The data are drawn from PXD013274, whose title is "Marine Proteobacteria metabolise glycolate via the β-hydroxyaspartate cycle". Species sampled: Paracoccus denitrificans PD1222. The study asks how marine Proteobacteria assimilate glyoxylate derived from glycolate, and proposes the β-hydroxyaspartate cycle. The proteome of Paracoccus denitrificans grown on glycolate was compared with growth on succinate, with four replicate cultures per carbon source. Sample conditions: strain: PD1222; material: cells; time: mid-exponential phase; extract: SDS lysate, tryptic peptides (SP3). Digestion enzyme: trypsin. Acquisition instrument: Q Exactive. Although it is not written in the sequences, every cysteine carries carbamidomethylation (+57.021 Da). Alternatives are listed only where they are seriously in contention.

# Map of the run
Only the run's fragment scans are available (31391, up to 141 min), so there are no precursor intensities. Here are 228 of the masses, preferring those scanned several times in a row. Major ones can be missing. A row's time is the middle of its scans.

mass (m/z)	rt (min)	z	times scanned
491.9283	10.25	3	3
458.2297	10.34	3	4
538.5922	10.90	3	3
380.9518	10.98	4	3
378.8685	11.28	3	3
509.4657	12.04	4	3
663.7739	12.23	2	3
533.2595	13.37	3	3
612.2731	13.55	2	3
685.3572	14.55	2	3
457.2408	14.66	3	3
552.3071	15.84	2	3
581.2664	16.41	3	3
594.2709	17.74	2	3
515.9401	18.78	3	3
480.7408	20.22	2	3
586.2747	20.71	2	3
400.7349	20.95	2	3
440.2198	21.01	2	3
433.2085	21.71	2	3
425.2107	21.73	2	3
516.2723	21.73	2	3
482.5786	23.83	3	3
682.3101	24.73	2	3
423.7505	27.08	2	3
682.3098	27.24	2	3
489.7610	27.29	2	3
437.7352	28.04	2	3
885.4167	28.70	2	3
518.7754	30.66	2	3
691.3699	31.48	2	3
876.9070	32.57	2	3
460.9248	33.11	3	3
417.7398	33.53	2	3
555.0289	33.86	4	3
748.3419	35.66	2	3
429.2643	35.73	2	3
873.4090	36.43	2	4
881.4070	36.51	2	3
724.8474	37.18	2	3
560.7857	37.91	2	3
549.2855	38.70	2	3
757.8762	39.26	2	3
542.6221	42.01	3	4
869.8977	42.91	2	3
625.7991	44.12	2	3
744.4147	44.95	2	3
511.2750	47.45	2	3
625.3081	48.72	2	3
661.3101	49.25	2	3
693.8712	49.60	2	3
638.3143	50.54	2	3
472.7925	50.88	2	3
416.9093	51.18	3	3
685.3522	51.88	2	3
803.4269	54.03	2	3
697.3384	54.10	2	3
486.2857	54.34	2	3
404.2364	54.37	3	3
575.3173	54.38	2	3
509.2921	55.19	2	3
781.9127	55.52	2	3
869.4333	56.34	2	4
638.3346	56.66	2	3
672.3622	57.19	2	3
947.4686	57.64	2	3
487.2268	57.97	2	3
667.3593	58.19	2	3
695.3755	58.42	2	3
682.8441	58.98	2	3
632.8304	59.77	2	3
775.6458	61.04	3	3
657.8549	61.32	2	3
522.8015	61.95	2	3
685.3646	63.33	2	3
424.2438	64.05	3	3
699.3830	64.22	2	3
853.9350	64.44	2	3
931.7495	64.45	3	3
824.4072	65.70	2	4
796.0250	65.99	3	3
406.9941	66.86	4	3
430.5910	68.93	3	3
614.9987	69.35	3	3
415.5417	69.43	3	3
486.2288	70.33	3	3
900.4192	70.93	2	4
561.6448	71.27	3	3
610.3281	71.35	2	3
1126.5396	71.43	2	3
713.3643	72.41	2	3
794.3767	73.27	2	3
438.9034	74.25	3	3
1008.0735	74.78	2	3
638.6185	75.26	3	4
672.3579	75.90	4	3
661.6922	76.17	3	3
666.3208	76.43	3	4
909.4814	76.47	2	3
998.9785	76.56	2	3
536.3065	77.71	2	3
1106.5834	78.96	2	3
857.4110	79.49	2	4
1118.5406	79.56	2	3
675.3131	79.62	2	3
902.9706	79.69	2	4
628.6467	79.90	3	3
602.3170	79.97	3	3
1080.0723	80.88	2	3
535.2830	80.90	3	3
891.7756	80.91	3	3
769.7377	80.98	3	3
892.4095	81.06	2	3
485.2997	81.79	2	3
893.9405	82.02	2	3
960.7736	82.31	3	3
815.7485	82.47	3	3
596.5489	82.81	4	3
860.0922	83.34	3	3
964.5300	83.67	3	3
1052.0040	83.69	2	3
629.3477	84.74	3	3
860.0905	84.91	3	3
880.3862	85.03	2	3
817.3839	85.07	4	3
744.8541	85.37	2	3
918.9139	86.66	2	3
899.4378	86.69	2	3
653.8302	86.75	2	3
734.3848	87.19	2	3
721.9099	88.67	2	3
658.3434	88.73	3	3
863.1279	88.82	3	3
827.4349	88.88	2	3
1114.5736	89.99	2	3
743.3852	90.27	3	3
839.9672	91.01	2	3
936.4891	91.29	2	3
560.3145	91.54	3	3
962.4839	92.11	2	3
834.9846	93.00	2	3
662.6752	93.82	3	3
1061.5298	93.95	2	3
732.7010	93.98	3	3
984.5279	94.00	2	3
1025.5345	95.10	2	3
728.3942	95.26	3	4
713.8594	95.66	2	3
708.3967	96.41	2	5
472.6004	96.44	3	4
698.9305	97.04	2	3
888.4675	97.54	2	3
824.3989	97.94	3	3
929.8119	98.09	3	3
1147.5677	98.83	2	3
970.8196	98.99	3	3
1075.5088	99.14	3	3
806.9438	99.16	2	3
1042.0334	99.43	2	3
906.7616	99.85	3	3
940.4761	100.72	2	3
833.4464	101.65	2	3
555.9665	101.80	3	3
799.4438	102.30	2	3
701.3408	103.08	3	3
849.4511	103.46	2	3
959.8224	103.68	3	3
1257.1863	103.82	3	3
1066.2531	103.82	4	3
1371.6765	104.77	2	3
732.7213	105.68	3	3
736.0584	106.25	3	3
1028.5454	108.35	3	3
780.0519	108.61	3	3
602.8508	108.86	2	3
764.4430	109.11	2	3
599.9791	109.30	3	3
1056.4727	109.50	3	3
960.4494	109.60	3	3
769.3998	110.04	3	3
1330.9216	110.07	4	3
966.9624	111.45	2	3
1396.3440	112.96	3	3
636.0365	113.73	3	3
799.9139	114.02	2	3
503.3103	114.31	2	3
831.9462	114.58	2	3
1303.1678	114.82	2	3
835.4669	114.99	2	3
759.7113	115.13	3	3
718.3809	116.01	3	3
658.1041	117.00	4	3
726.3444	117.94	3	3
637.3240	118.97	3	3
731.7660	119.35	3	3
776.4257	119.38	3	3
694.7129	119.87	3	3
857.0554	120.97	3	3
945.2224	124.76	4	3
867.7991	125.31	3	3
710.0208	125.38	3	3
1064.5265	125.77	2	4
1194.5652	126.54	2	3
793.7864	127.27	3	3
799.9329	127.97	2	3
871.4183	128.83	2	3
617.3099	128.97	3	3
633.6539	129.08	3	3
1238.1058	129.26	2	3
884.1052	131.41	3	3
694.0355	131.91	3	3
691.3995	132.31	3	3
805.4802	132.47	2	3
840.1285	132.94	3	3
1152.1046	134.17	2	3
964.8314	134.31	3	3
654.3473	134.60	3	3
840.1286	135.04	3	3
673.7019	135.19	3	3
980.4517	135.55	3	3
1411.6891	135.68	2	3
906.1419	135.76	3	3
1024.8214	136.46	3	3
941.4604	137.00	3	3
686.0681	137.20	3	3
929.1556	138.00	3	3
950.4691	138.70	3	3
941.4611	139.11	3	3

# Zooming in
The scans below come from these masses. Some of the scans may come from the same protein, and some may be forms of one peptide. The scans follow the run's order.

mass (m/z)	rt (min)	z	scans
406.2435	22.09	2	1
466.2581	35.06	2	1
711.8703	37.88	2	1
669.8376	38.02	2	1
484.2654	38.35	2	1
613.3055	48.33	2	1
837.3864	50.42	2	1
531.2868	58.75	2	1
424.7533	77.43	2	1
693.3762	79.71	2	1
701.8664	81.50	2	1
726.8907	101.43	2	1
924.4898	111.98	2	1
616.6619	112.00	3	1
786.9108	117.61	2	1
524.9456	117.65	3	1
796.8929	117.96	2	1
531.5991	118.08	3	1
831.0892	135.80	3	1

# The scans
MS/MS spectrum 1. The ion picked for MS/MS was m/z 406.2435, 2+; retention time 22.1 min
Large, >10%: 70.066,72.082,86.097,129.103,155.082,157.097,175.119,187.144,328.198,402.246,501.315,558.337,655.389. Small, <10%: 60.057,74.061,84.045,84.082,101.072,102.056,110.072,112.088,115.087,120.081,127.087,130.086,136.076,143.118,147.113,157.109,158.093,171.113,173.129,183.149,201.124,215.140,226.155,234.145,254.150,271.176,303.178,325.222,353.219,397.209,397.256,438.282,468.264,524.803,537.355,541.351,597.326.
Ranked matches:
#1 GVPGVVQR - 99%
From: Helicase HerA-like C-terminal domain-containing protein (Pden_1380, A1B1T7)
Fragment annotation:
ion	m/z
y(1)	175.119
y(2)	303.178
y(3)	402.246
y(4)	501.315
y(5)	558.337
y(6)	655.389
y(6)^2	328.198
b(2)	157.097
b(3)	254.150
y(1)-H2O	157.109
y(1)-NH3	158.093
a(2)	129.103
a(3)	226.155
int. PG-CO	127.087
int. PG	155.082
int. VPGV	353.219
Imm-P	70.066
Imm-V	72.082
Imm-Q-NH3	84.045
Imm-Q	101.072
Imm-R-NH3	112.088

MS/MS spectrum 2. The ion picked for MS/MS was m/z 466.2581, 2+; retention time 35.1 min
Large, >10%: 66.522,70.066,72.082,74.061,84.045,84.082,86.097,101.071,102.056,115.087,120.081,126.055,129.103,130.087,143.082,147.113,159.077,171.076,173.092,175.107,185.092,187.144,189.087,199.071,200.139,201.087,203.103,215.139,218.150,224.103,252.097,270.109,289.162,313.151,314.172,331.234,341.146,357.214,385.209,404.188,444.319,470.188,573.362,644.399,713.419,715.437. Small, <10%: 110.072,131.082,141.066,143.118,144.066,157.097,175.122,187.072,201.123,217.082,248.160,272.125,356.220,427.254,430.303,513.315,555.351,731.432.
Ranked matches:
#1 ESAAEILAK - 99%
From: Helicase HerA-like C-terminal domain-containing protein (Pden_1380, A1B1T7)
Fragment annotation:
ion	m/z
y(1)	147.113
y(2)	218.150
y(3)	331.234
y(4)	444.319
y(5)	573.362
y(6)	644.399
y(7)	715.437
b(2)	217.082
y(1)-H2O	129.103
y(1)-NH3	130.087
y(2)-H2O	200.139
y(2)-NH3	201.123
y(5)-H2O	555.351
b(2)-H2O	199.071
b(3)-H2O	270.109
b(4)-H2O	341.146
b(5)-H2O	470.188
a(1)	102.056
a(2)	189.087
int. AA-CO	115.087
int. SA-CO	131.082
int. SA-H2O	141.066
int. AA	143.082
int. SA	159.077
int. AE-CO	173.092
int. AE	201.087
int. AAE	272.125
int. AEI	314.172
int. EIL	356.220
int. AAEI	385.209
int. AEIL	427.254
Imm-E-H2O	84.045
Imm-K-NH3	84.082
Imm-L/I	86.097

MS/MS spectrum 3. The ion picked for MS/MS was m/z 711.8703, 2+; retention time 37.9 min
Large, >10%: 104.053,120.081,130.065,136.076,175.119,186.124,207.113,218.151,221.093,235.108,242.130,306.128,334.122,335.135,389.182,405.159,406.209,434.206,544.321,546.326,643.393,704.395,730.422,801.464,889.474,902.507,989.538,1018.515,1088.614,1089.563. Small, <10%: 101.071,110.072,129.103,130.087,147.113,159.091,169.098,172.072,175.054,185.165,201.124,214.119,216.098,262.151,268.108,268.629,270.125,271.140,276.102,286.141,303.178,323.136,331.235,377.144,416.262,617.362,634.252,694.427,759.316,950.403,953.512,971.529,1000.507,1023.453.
Ranked matches:
#1 YGNVSTASVGAIQR - 99%
From: Helicase HerA-like C-terminal domain-containing protein (Pden_1380, A1B1T7)
Fragment annotation:
ion	m/z
y(1)	175.119
y(2)	303.178
y(3)	416.262
y(5)	544.321
y(6)	643.393
y(7)	730.422
y(8)	801.464
y(9)	902.507
y(10)	989.538
y(11)	1088.614
b(2)	221.093
b(3)	335.135
b(4)	434.206
y(10)-H2O	971.529
a(4)	406.209
int. GN	172.072
int. NV-CO	186.124
int. NV	214.119
int. GNV	271.140
Imm-Q	101.071
Imm-Y	136.076

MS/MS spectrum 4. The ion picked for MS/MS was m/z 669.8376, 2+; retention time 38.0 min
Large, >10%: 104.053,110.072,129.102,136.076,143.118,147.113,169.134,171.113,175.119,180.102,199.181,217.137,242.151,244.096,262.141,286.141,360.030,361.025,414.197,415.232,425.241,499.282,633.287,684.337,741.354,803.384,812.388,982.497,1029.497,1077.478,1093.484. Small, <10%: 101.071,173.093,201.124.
Ranked matches:
#1 GDLAGIAGPGDPNGK - 99%
From: Helicase HerA-like C-terminal domain-containing protein (Pden_1380, A1B1T7)
Fragment annotation:
ion	m/z
y(1)	147.113
y(4)	415.232
y(7)	684.337
y(8)	741.354
y(9)	812.388
y(11)	982.497
b(3)	286.141
b(5)	414.197
y(1)-H2O	129.102
int. LAG	242.151

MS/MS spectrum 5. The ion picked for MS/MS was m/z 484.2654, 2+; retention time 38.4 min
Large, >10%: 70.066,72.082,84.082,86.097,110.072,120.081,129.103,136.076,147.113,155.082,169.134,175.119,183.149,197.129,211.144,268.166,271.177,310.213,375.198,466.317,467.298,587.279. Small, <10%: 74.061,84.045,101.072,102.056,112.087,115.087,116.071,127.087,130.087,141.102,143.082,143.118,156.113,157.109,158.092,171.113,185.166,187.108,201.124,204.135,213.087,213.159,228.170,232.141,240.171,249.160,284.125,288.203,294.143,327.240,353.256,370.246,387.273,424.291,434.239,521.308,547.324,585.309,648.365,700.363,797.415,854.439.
Ranked matches:
#1 LGPIPDAER - 99%
From: Helicase HerA-like C-terminal domain-containing protein (Pden_1380, A1B1T7)
Fragment annotation:
ion	m/z
y(1)	175.119
y(3)	375.198
y(5)	587.279
y(5)^2	294.143
y(6)	700.363
y(7)	797.415
y(8)	854.439
b(2)	171.113
b(3)	268.166
y(1)-H2O	157.109
y(1)-NH3	158.092
a(2)	143.118
a(3)	240.171
int. GP-CO	127.087
int. GP	155.082
int. PI-CO	183.149
int. PI	211.144
int. PD	213.087
int. PDA	284.125
Imm-P	70.066
Imm-E-H2O	84.045
Imm-L/I	86.097
Imm-E	102.056
Imm-R-NH3	112.087

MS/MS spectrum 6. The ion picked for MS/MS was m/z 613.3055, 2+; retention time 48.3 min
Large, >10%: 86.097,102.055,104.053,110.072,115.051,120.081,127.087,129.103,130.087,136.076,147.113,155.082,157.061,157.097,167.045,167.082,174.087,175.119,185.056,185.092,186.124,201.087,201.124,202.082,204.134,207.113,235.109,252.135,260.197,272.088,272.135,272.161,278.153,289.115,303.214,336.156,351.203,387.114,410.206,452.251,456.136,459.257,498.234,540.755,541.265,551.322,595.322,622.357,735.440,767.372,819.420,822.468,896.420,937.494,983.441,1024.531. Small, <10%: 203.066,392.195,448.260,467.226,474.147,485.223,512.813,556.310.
Ranked matches:
#1 SNSDSIAVTFGK - 99%
From: Helicase HerA-like C-terminal domain-containing protein (Pden_1380, A1B1T7)
Fragment annotation:
ion	m/z
y(1)	147.113
y(2)	204.134
y(3)	351.203
y(4)	452.251
y(5)	551.322
y(6)	622.357
y(7)	735.440
y(8)	822.468
y(9)	937.494
y(10)	1024.531
b(2)	202.082
b(3)	289.115
y(1)-H2O	129.103
y(1)-NH3	130.087
y(2)-H2O	186.124
b(2)-NH3	185.056
b(3)-NH3	272.088
b(4)-NH3	387.114
b(5)-NH3	474.147
a(2)	174.087
int. SI	201.124
int. SD	203.066
int. SIA	272.161
Imm-L/I	86.097
Imm-F	120.081

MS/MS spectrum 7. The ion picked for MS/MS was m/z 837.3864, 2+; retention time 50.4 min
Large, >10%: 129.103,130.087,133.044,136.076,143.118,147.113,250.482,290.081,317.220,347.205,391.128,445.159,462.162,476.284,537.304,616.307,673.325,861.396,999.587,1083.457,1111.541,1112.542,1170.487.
Ranked matches:
#1 LGLGYSSCYGGPDTAR - 90%
From: Lipoprotein (Pden_4614, A1BAY3)
Fragment annotation:
ion	m/z
y(3)	347.205
y(6)	616.307
y(7)	673.325
y(10)	1083.457
y(11)	1170.487
a(2)	143.118
Imm-C(cam)	133.044
Imm-Y	136.076

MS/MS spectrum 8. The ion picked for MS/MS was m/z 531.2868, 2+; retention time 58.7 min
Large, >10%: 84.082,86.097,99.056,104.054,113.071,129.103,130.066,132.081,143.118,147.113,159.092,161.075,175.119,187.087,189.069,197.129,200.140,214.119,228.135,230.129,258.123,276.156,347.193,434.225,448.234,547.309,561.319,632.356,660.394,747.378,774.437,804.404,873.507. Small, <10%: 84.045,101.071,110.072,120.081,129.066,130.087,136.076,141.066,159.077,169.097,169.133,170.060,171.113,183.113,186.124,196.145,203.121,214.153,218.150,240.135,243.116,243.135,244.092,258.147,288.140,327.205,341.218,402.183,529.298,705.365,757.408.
Ranked matches:
#1 GMVNILSAEK - 99%
From: Helicase HerA-like C-terminal domain-containing protein (Pden_1380, A1B1T7)
Fragment annotation:
ion	m/z
y(1)	147.113
y(2)	276.156
y(3)	347.193
y(4)	434.225
y(5)	547.309
y(6)	660.394
y(7)	774.437
y(8)	873.507
b(2)	189.069
b(3)	288.140
b(4)	402.183
y(1)-H2O	129.103
y(1)-NH3	130.087
y(2)-H2O	258.147
y(5)-H2O	529.298
y(7)-NH3	757.408
a(2)	161.075
int. VNI	327.205
int. NIL	341.218
Imm-E-H2O	84.045
Imm-K-NH3	84.082
Imm-L/I	86.097
Imm-M	104.054
Further peaks fit a co-eluting peptide: AWGDAIMAAR/2 at m/z 531.26, with y(1) 175.119, b(2) 258.123, y(4) 448.234, y(5) 561.319, y(6) 632.356, y(7) 747.378, y(8) 804.404

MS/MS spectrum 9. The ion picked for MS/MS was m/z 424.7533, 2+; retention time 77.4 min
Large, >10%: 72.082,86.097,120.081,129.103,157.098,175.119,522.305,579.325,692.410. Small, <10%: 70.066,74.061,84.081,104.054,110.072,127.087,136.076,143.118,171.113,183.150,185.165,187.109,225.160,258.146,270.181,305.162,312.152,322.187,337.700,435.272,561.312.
Ranked matches:
#1 GVLGSLFR - 99%
From: Helicase HerA-like C-terminal domain-containing protein (Pden_1380, A1B1T7)
Fragment annotation:
ion	m/z
y(1)	175.119
y(2)	322.187
y(3)	435.272
y(4)	522.305
y(5)	579.325
y(6)	692.410
b(2)	157.098
b(3)	270.181
y(2)-NH3	305.162
y(5)-H2O	561.312
y(6)-H2O^2	337.700
a(2)	129.103
int. LG-CO	143.118
int. LG	171.113
int. LGS	258.146
Imm-V	72.082
Imm-L/I	86.097
Imm-F	120.081

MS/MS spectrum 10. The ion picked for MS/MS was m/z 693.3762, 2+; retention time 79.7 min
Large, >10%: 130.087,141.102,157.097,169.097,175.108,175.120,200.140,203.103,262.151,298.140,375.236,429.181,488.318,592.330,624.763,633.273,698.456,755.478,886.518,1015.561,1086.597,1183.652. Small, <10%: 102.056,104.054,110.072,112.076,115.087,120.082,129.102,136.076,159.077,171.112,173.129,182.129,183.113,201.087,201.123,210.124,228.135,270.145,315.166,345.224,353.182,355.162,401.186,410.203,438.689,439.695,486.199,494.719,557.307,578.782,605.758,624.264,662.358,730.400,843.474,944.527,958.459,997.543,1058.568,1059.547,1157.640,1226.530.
Ranked matches:
#1 TTPAEMGPLLLSR - 99%
From: Helicase HerA-like C-terminal domain-containing protein (Pden_1380, A1B1T7)
Fragment annotation:
ion	m/z
y(1)	175.120
y(2)	262.151
y(3)	375.236
y(4)	488.318
y(6)	698.456
y(7)	755.478
y(8)	886.518
y(9)	1015.561
y(10)	1086.597
y(11)	1183.652
y(11)^2	592.330
b(2)	203.103
y(9)-H2O	997.543
b(4)-H2O	353.182
a(2)	175.108
int. PA-CO	141.102
int. PA	169.097
int. LS-CO	173.129
int. LS-H2O	183.113
int. AE	201.087
int. LS	201.123
int. TPA	270.145
int. PAE	298.140
int. PAEM	429.181
int. PAEMG	486.199
Imm-E	102.056
Imm-M	104.054

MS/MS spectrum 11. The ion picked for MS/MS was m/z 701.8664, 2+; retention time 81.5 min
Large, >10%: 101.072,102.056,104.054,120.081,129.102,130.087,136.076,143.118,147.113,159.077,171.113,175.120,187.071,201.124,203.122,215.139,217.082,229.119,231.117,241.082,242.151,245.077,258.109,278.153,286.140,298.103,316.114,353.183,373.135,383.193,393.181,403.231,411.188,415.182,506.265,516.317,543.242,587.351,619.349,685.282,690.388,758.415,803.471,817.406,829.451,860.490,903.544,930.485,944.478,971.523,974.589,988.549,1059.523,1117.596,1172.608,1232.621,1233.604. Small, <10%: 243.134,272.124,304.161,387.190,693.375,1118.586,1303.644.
Ranked matches:
#1 VADEQGLALLDMK - 99%
From: Helicase HerA-like C-terminal domain-containing protein (Pden_1380, A1B1T7)
Fragment annotation:
ion	m/z
y(1)	147.113
y(2)	278.153
y(3)	393.181
y(4)	506.265
y(5)	619.349
y(6)	690.388
y(7)	803.471
y(8)	860.490
y(9)	988.549
y(10)	1117.596
y(11)	1232.621
b(2)	171.113
b(3)	286.140
b(4)	415.182
b(5)	543.242
y(1)-H2O	129.102
y(1)-NH3	130.087
y(9)-NH3	971.523
a(2)	143.118
a(4)	387.190
int. AD-CO	159.077
int. AD	187.071
int. LD-CO	201.124
int. DE-CO	217.082
int. LD	229.119
int. GLA	242.151
int. DE	245.077
int. EQ	258.109
int. ADE-H2O	298.103
int. ADE	316.114
int. DEQ	373.135
Imm-Q	101.072
Imm-E	102.056
Imm-M	104.054

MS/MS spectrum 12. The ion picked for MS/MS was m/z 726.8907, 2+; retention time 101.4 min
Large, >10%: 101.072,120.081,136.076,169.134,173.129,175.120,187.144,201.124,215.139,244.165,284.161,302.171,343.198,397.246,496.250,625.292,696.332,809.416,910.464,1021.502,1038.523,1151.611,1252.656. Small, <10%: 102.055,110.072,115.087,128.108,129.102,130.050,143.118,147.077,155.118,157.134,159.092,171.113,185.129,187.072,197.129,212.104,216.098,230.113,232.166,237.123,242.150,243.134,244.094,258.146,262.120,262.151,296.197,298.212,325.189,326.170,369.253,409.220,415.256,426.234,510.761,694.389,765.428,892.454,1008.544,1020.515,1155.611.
Ranked matches:
#1 TVTLQTLAESFSR - 99%
From: Helicase HerA-like C-terminal domain-containing protein (Pden_1380, A1B1T7)
Fragment annotation:
ion	m/z
y(1)	175.120
y(2)	262.151
y(3)	409.220
y(4)	496.250
y(5)	625.292
y(6)	696.332
y(7)	809.416
y(8)	910.464
y(9)	1038.523
y(10)	1151.611
y(11)	1252.656
b(2)	201.124
b(3)	302.171
b(4)	415.256
y(8)-H2O	892.454
y(9)-H2O	1020.515
y(9)-NH3	1021.502
y(9)-H2O^2	510.761
b(3)-H2O	284.161
b(4)-H2O	397.246
a(2)	173.129
int. LA-CO	157.134
int. LA	185.129
int. TL-CO	187.144
int. TL-H2O	197.129
int. QT-H2O	212.104
int. TL	215.139
int. QT	230.113
int. LQ	242.150
int. TLQ-H2O	325.189
int. TLQ	343.198
Imm-Q	101.072
Imm-E	102.055
Imm-F	120.081

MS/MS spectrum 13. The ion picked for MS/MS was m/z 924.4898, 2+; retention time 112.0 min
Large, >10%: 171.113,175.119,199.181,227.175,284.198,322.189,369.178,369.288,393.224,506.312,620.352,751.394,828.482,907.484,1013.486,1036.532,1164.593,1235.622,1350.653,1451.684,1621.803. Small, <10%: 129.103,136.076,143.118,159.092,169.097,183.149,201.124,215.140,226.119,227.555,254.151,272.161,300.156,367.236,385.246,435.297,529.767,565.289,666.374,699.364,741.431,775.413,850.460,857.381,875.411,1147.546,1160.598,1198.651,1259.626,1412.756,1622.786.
Ranked matches:
#1 LLGLTDAQEGVMNIAFR - 99%
From: Helicase HerA-like C-terminal domain-containing protein (Pden_1380, A1B1T7)
Fragment annotation:
ion	m/z
y(1)	175.119
y(2)	322.189
y(3)	393.224
y(4)	506.312
y(5)	620.352
y(6)	751.394
y(7)	850.460
y(8)	907.484
y(9)	1036.532
y(10)	1164.593
y(11)	1235.622
y(12)	1350.653
y(13)	1451.684
y(15)	1621.803
b(2)	227.175
b(3)	284.198
y(10)-NH3	1147.546
b(7)-H2O	666.374
a(2)	199.181
int. LG-CO	143.118
int. LG	171.113
int. LT	215.140
int. GLT-H2O	254.151
int. GLT	272.161
int. LGLT	385.246

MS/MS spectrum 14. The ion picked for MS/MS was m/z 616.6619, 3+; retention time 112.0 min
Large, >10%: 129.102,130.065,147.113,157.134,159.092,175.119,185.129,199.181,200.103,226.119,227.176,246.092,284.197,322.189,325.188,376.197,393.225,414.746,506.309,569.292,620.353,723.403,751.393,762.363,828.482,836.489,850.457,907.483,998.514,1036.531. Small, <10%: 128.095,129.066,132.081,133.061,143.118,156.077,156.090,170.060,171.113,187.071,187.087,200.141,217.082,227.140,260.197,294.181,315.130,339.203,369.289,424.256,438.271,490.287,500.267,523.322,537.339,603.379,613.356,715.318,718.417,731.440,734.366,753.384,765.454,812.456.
The same neutral mass as scan 13, at another charge and at about the same time. Recurring here: scan 13's y(2), y(3), y(4), y(5), y(6), y(7), y(8) and y(9).
Ranked matches:
#1 LLGLTDAQEGVMNIAFR - 99%
From: Helicase HerA-like C-terminal domain-containing protein (Pden_1380, A1B1T7)
Fragment annotation:
ion	m/z
y(1)	175.119
y(2)	322.189
y(3)	393.225
y(4)	506.309
y(5)	620.353
y(6)	751.393
y(6)^2	376.197
y(7)	850.457
y(8)	907.483
y(9)	1036.531
b(2)	227.176
b(3)	284.197
b(6)	613.356
b(8)	812.456
b(10)	998.514
y(6)-NH3	734.366
a(2)	199.181
int. LG-CO	143.118
int. IA-CO	157.134
int. LG	171.113
int. IA	185.129
int. DA	187.071
int. AQ	200.103
int. TD	217.082
int. MN	246.092
int. DAQ	315.130
Further peaks fit a co-eluting peptide: LPQVVVEAWPQITEIK/3 at m/z 617.35, with y(1) 147.113, y(2) 260.197, b(3) 339.203, b(4) 438.271, y(4) 490.287, b(5) 537.339, b(7) 765.454, y(7) 828.482, b(8) 836.489

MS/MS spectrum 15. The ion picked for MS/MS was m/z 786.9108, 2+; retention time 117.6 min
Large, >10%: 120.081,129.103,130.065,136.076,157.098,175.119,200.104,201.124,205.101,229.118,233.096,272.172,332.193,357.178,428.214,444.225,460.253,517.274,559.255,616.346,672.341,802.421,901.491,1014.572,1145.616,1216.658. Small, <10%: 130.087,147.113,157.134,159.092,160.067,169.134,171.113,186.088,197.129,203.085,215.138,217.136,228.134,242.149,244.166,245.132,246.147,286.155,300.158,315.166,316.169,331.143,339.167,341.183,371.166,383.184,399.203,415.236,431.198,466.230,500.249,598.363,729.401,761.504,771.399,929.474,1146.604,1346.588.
Ranked matches:
#1 DLQAMLVWVGQNAK - 99%
From: Helicase HerA-like C-terminal domain-containing protein (Pden_1380, A1B1T7)
Fragment annotation:
ion	m/z
y(1)	147.113
y(3)	332.193
y(4)	460.253
y(5)	517.274
y(6)	616.346
y(7)	802.421
y(8)	901.491
y(9)	1014.572
y(10)	1145.616
y(11)	1216.658
y(13)^2	729.401
b(2)	229.118
b(3)	357.178
b(4)	428.214
b(5)	559.255
b(6)	672.341
y(1)-H2O	129.103
y(1)-NH3	130.087
y(3)-NH3	315.166
y(5)-NH3	500.249
b(3)-H2O	339.167
a(2)	201.124
int. VG	157.098
int. GQ	186.088
int. QA	200.104
int. AM	203.085
int. ML-CO	217.136
int. LQ	242.149
int. ML	245.132
int. VW	286.155
int. AML	316.169
int. QAM	331.143
int. GQNA	371.166
int. AMLV	415.236
int. LQAM	444.225
Imm-W	159.092

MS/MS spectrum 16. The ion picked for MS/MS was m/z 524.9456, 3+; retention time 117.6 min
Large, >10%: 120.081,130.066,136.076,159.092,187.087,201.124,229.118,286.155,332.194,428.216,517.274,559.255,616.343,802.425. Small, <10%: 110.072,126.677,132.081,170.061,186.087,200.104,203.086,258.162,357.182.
The same neutral mass as scan 15, at another charge and at about the same time. The peaks in common include scan 15's b(2), b(3), b(4), b(5), y(3), y(5), y(6) and y(7).
Ranked matches:
#1 DLQAMLVWVGQNAK - 99%
From: Helicase HerA-like C-terminal domain-containing protein (Pden_1380, A1B1T7)
Fragment annotation:
ion	m/z
y(3)	332.194
y(5)	517.274
y(6)	616.343
y(7)	802.425
b(2)	229.118
b(3)	357.182
b(4)	428.216
b(5)	559.255
a(2)	201.124
int. GQ	186.087
int. QA	200.104
int. AM	203.086
int. VW-CO	258.162
int. VW	286.155
Imm-W	159.092

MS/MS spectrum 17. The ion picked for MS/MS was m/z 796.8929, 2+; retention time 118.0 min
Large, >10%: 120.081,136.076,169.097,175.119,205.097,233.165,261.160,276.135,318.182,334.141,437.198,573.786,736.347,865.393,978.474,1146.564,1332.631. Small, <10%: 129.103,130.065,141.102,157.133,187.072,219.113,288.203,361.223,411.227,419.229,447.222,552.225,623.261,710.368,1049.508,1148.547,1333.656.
Ranked matches:
#1 LFGEPALELADMMR - 99%
From: Helicase HerA-like C-terminal domain-containing protein (Pden_1380, A1B1T7)
Fragment annotation:
ion	m/z
y(1)	175.119
y(3)	437.198
y(4)	552.225
y(5)	623.261
y(6)	736.347
y(7)	865.393
y(8)	978.474
y(9)	1049.508
y(10)	1146.564
y(10)^2	573.786
y(12)	1332.631
b(2)	261.160
b(3)	318.182
b(4)	447.222
a(2)	233.165
a(4)	419.229
int. PA-CO	141.102
int. PA	169.097
int. GE	187.072
int. FG	205.097
int. FGE	334.141
int. EPAL	411.227
Imm-F	120.081

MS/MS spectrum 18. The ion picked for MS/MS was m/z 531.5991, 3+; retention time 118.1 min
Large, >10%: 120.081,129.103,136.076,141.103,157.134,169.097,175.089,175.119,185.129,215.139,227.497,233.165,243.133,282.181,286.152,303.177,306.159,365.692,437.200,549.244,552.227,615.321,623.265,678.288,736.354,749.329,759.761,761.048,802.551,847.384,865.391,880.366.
The same neutral mass as scan 17, in a different charge state and at about the same time. The peaks in common include scan 17's y(1), y(3), y(4), y(5), y(6) and y(7).
Ranked matches:
#1 LFGEPALELADMMR - 99%
From: Helicase HerA-like C-terminal domain-containing protein (Pden_1380, A1B1T7)
Fragment annotation:
ion	m/z
y(1)	175.119
y(2)	306.159
y(3)	437.200
y(4)	552.227
y(5)	623.265
y(6)	736.354
y(7)	865.391
y(7)-H2O	847.384
a(2)	233.165
int. PA-CO	141.103
int. AL-CO	157.134
int. PA	169.097
int. AL	185.129
int. LE-CO	215.139
int. LE	243.133
int. PAL	282.181
Imm-F	120.081

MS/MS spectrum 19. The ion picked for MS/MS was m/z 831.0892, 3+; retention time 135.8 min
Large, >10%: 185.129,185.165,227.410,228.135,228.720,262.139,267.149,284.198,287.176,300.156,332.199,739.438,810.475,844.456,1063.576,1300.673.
Ranked matches:
#1 IAFFFDEAHLLFDDAPPALVDK - 90%
From: Helicase HerA-like C-terminal domain-containing protein (Pden_1380, A1B1T7)
Fragment annotation:
ion	m/z
y(2)	262.139
y(7)	739.438
y(8)	810.475
y(12)	1300.673
b(2)	185.129
b(3)	332.199
int. ALV	284.198

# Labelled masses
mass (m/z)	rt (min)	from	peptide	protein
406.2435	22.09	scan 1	GVPGVVQR	Helicase HerA-like C-terminal domain-containing protein (A1B1T7)
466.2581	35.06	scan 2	ESAAEILAK	Helicase HerA-like C-terminal domain-containing protein (A1B1T7)
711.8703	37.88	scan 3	YGNVSTASVGAIQR	Helicase HerA-like C-terminal domain-containing protein (A1B1T7)
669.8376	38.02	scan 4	GDLAGIAGPGDPNGK	Helicase HerA-like C-terminal domain-containing protein (A1B1T7)
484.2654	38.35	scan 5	LGPIPDAER	Helicase HerA-like C-terminal domain-containing protein (A1B1T7)
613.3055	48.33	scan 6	SNSDSIAVTFGK	Helicase HerA-like C-terminal domain-containing protein (A1B1T7)
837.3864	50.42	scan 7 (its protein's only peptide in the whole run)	LGLGYSSCYGGPDTAR	Lipoprotein (A1BAY3) (rests on one peptide)
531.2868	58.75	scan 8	GMVNILSAEK	Helicase HerA-like C-terminal domain-containing protein (A1B1T7)
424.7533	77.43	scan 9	GVLGSLFR	Helicase HerA-like C-terminal domain-containing protein (A1B1T7)
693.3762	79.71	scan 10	TTPAEMGPLLLSR	Helicase HerA-like C-terminal domain-containing protein (A1B1T7)
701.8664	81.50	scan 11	VADEQGLALLDMK	Helicase HerA-like C-terminal domain-containing protein (A1B1T7)
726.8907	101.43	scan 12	TVTLQTLAESFSR	Helicase HerA-like C-terminal domain-containing protein (A1B1T7)
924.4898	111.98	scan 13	LLGLTDAQEGVMNIAFR	Helicase HerA-like C-terminal domain-containing protein (A1B1T7)
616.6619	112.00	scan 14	LLGLTDAQEGVMNIAFR	Helicase HerA-like C-terminal domain-containing protein (A1B1T7)
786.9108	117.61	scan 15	DLQAMLVWVGQNAK	Helicase HerA-like C-terminal domain-containing protein (A1B1T7)
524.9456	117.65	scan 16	DLQAMLVWVGQNAK	Helicase HerA-like C-terminal domain-containing protein (A1B1T7)
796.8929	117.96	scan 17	LFGEPALELADMMR	Helicase HerA-like C-terminal domain-containing protein (A1B1T7)
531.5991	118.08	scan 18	LFGEPALELADMMR	Helicase HerA-like C-terminal domain-containing protein (A1B1T7)
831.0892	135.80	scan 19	IAFFFDEAHLLFDDAPPALVDK	Helicase HerA-like C-terminal domain-containing protein (A1B1T7)

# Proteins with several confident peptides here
- Scans 1, 2, 3, 4, 5, 6, 8, 9, 10, 11, 12, 13, 14, 15, 16, 17, 18 and 19: 15 peptides of Helicase HerA-like C-terminal domain-containing protein (Pden_1380, A1B1T7). These scans cover residues 47-59, 71-85, 123-179, 185-198, 211-224, 231-240, 274-295, 383-390, 400-408, 428-436, 487-498 and 515-522 of its 524 residues.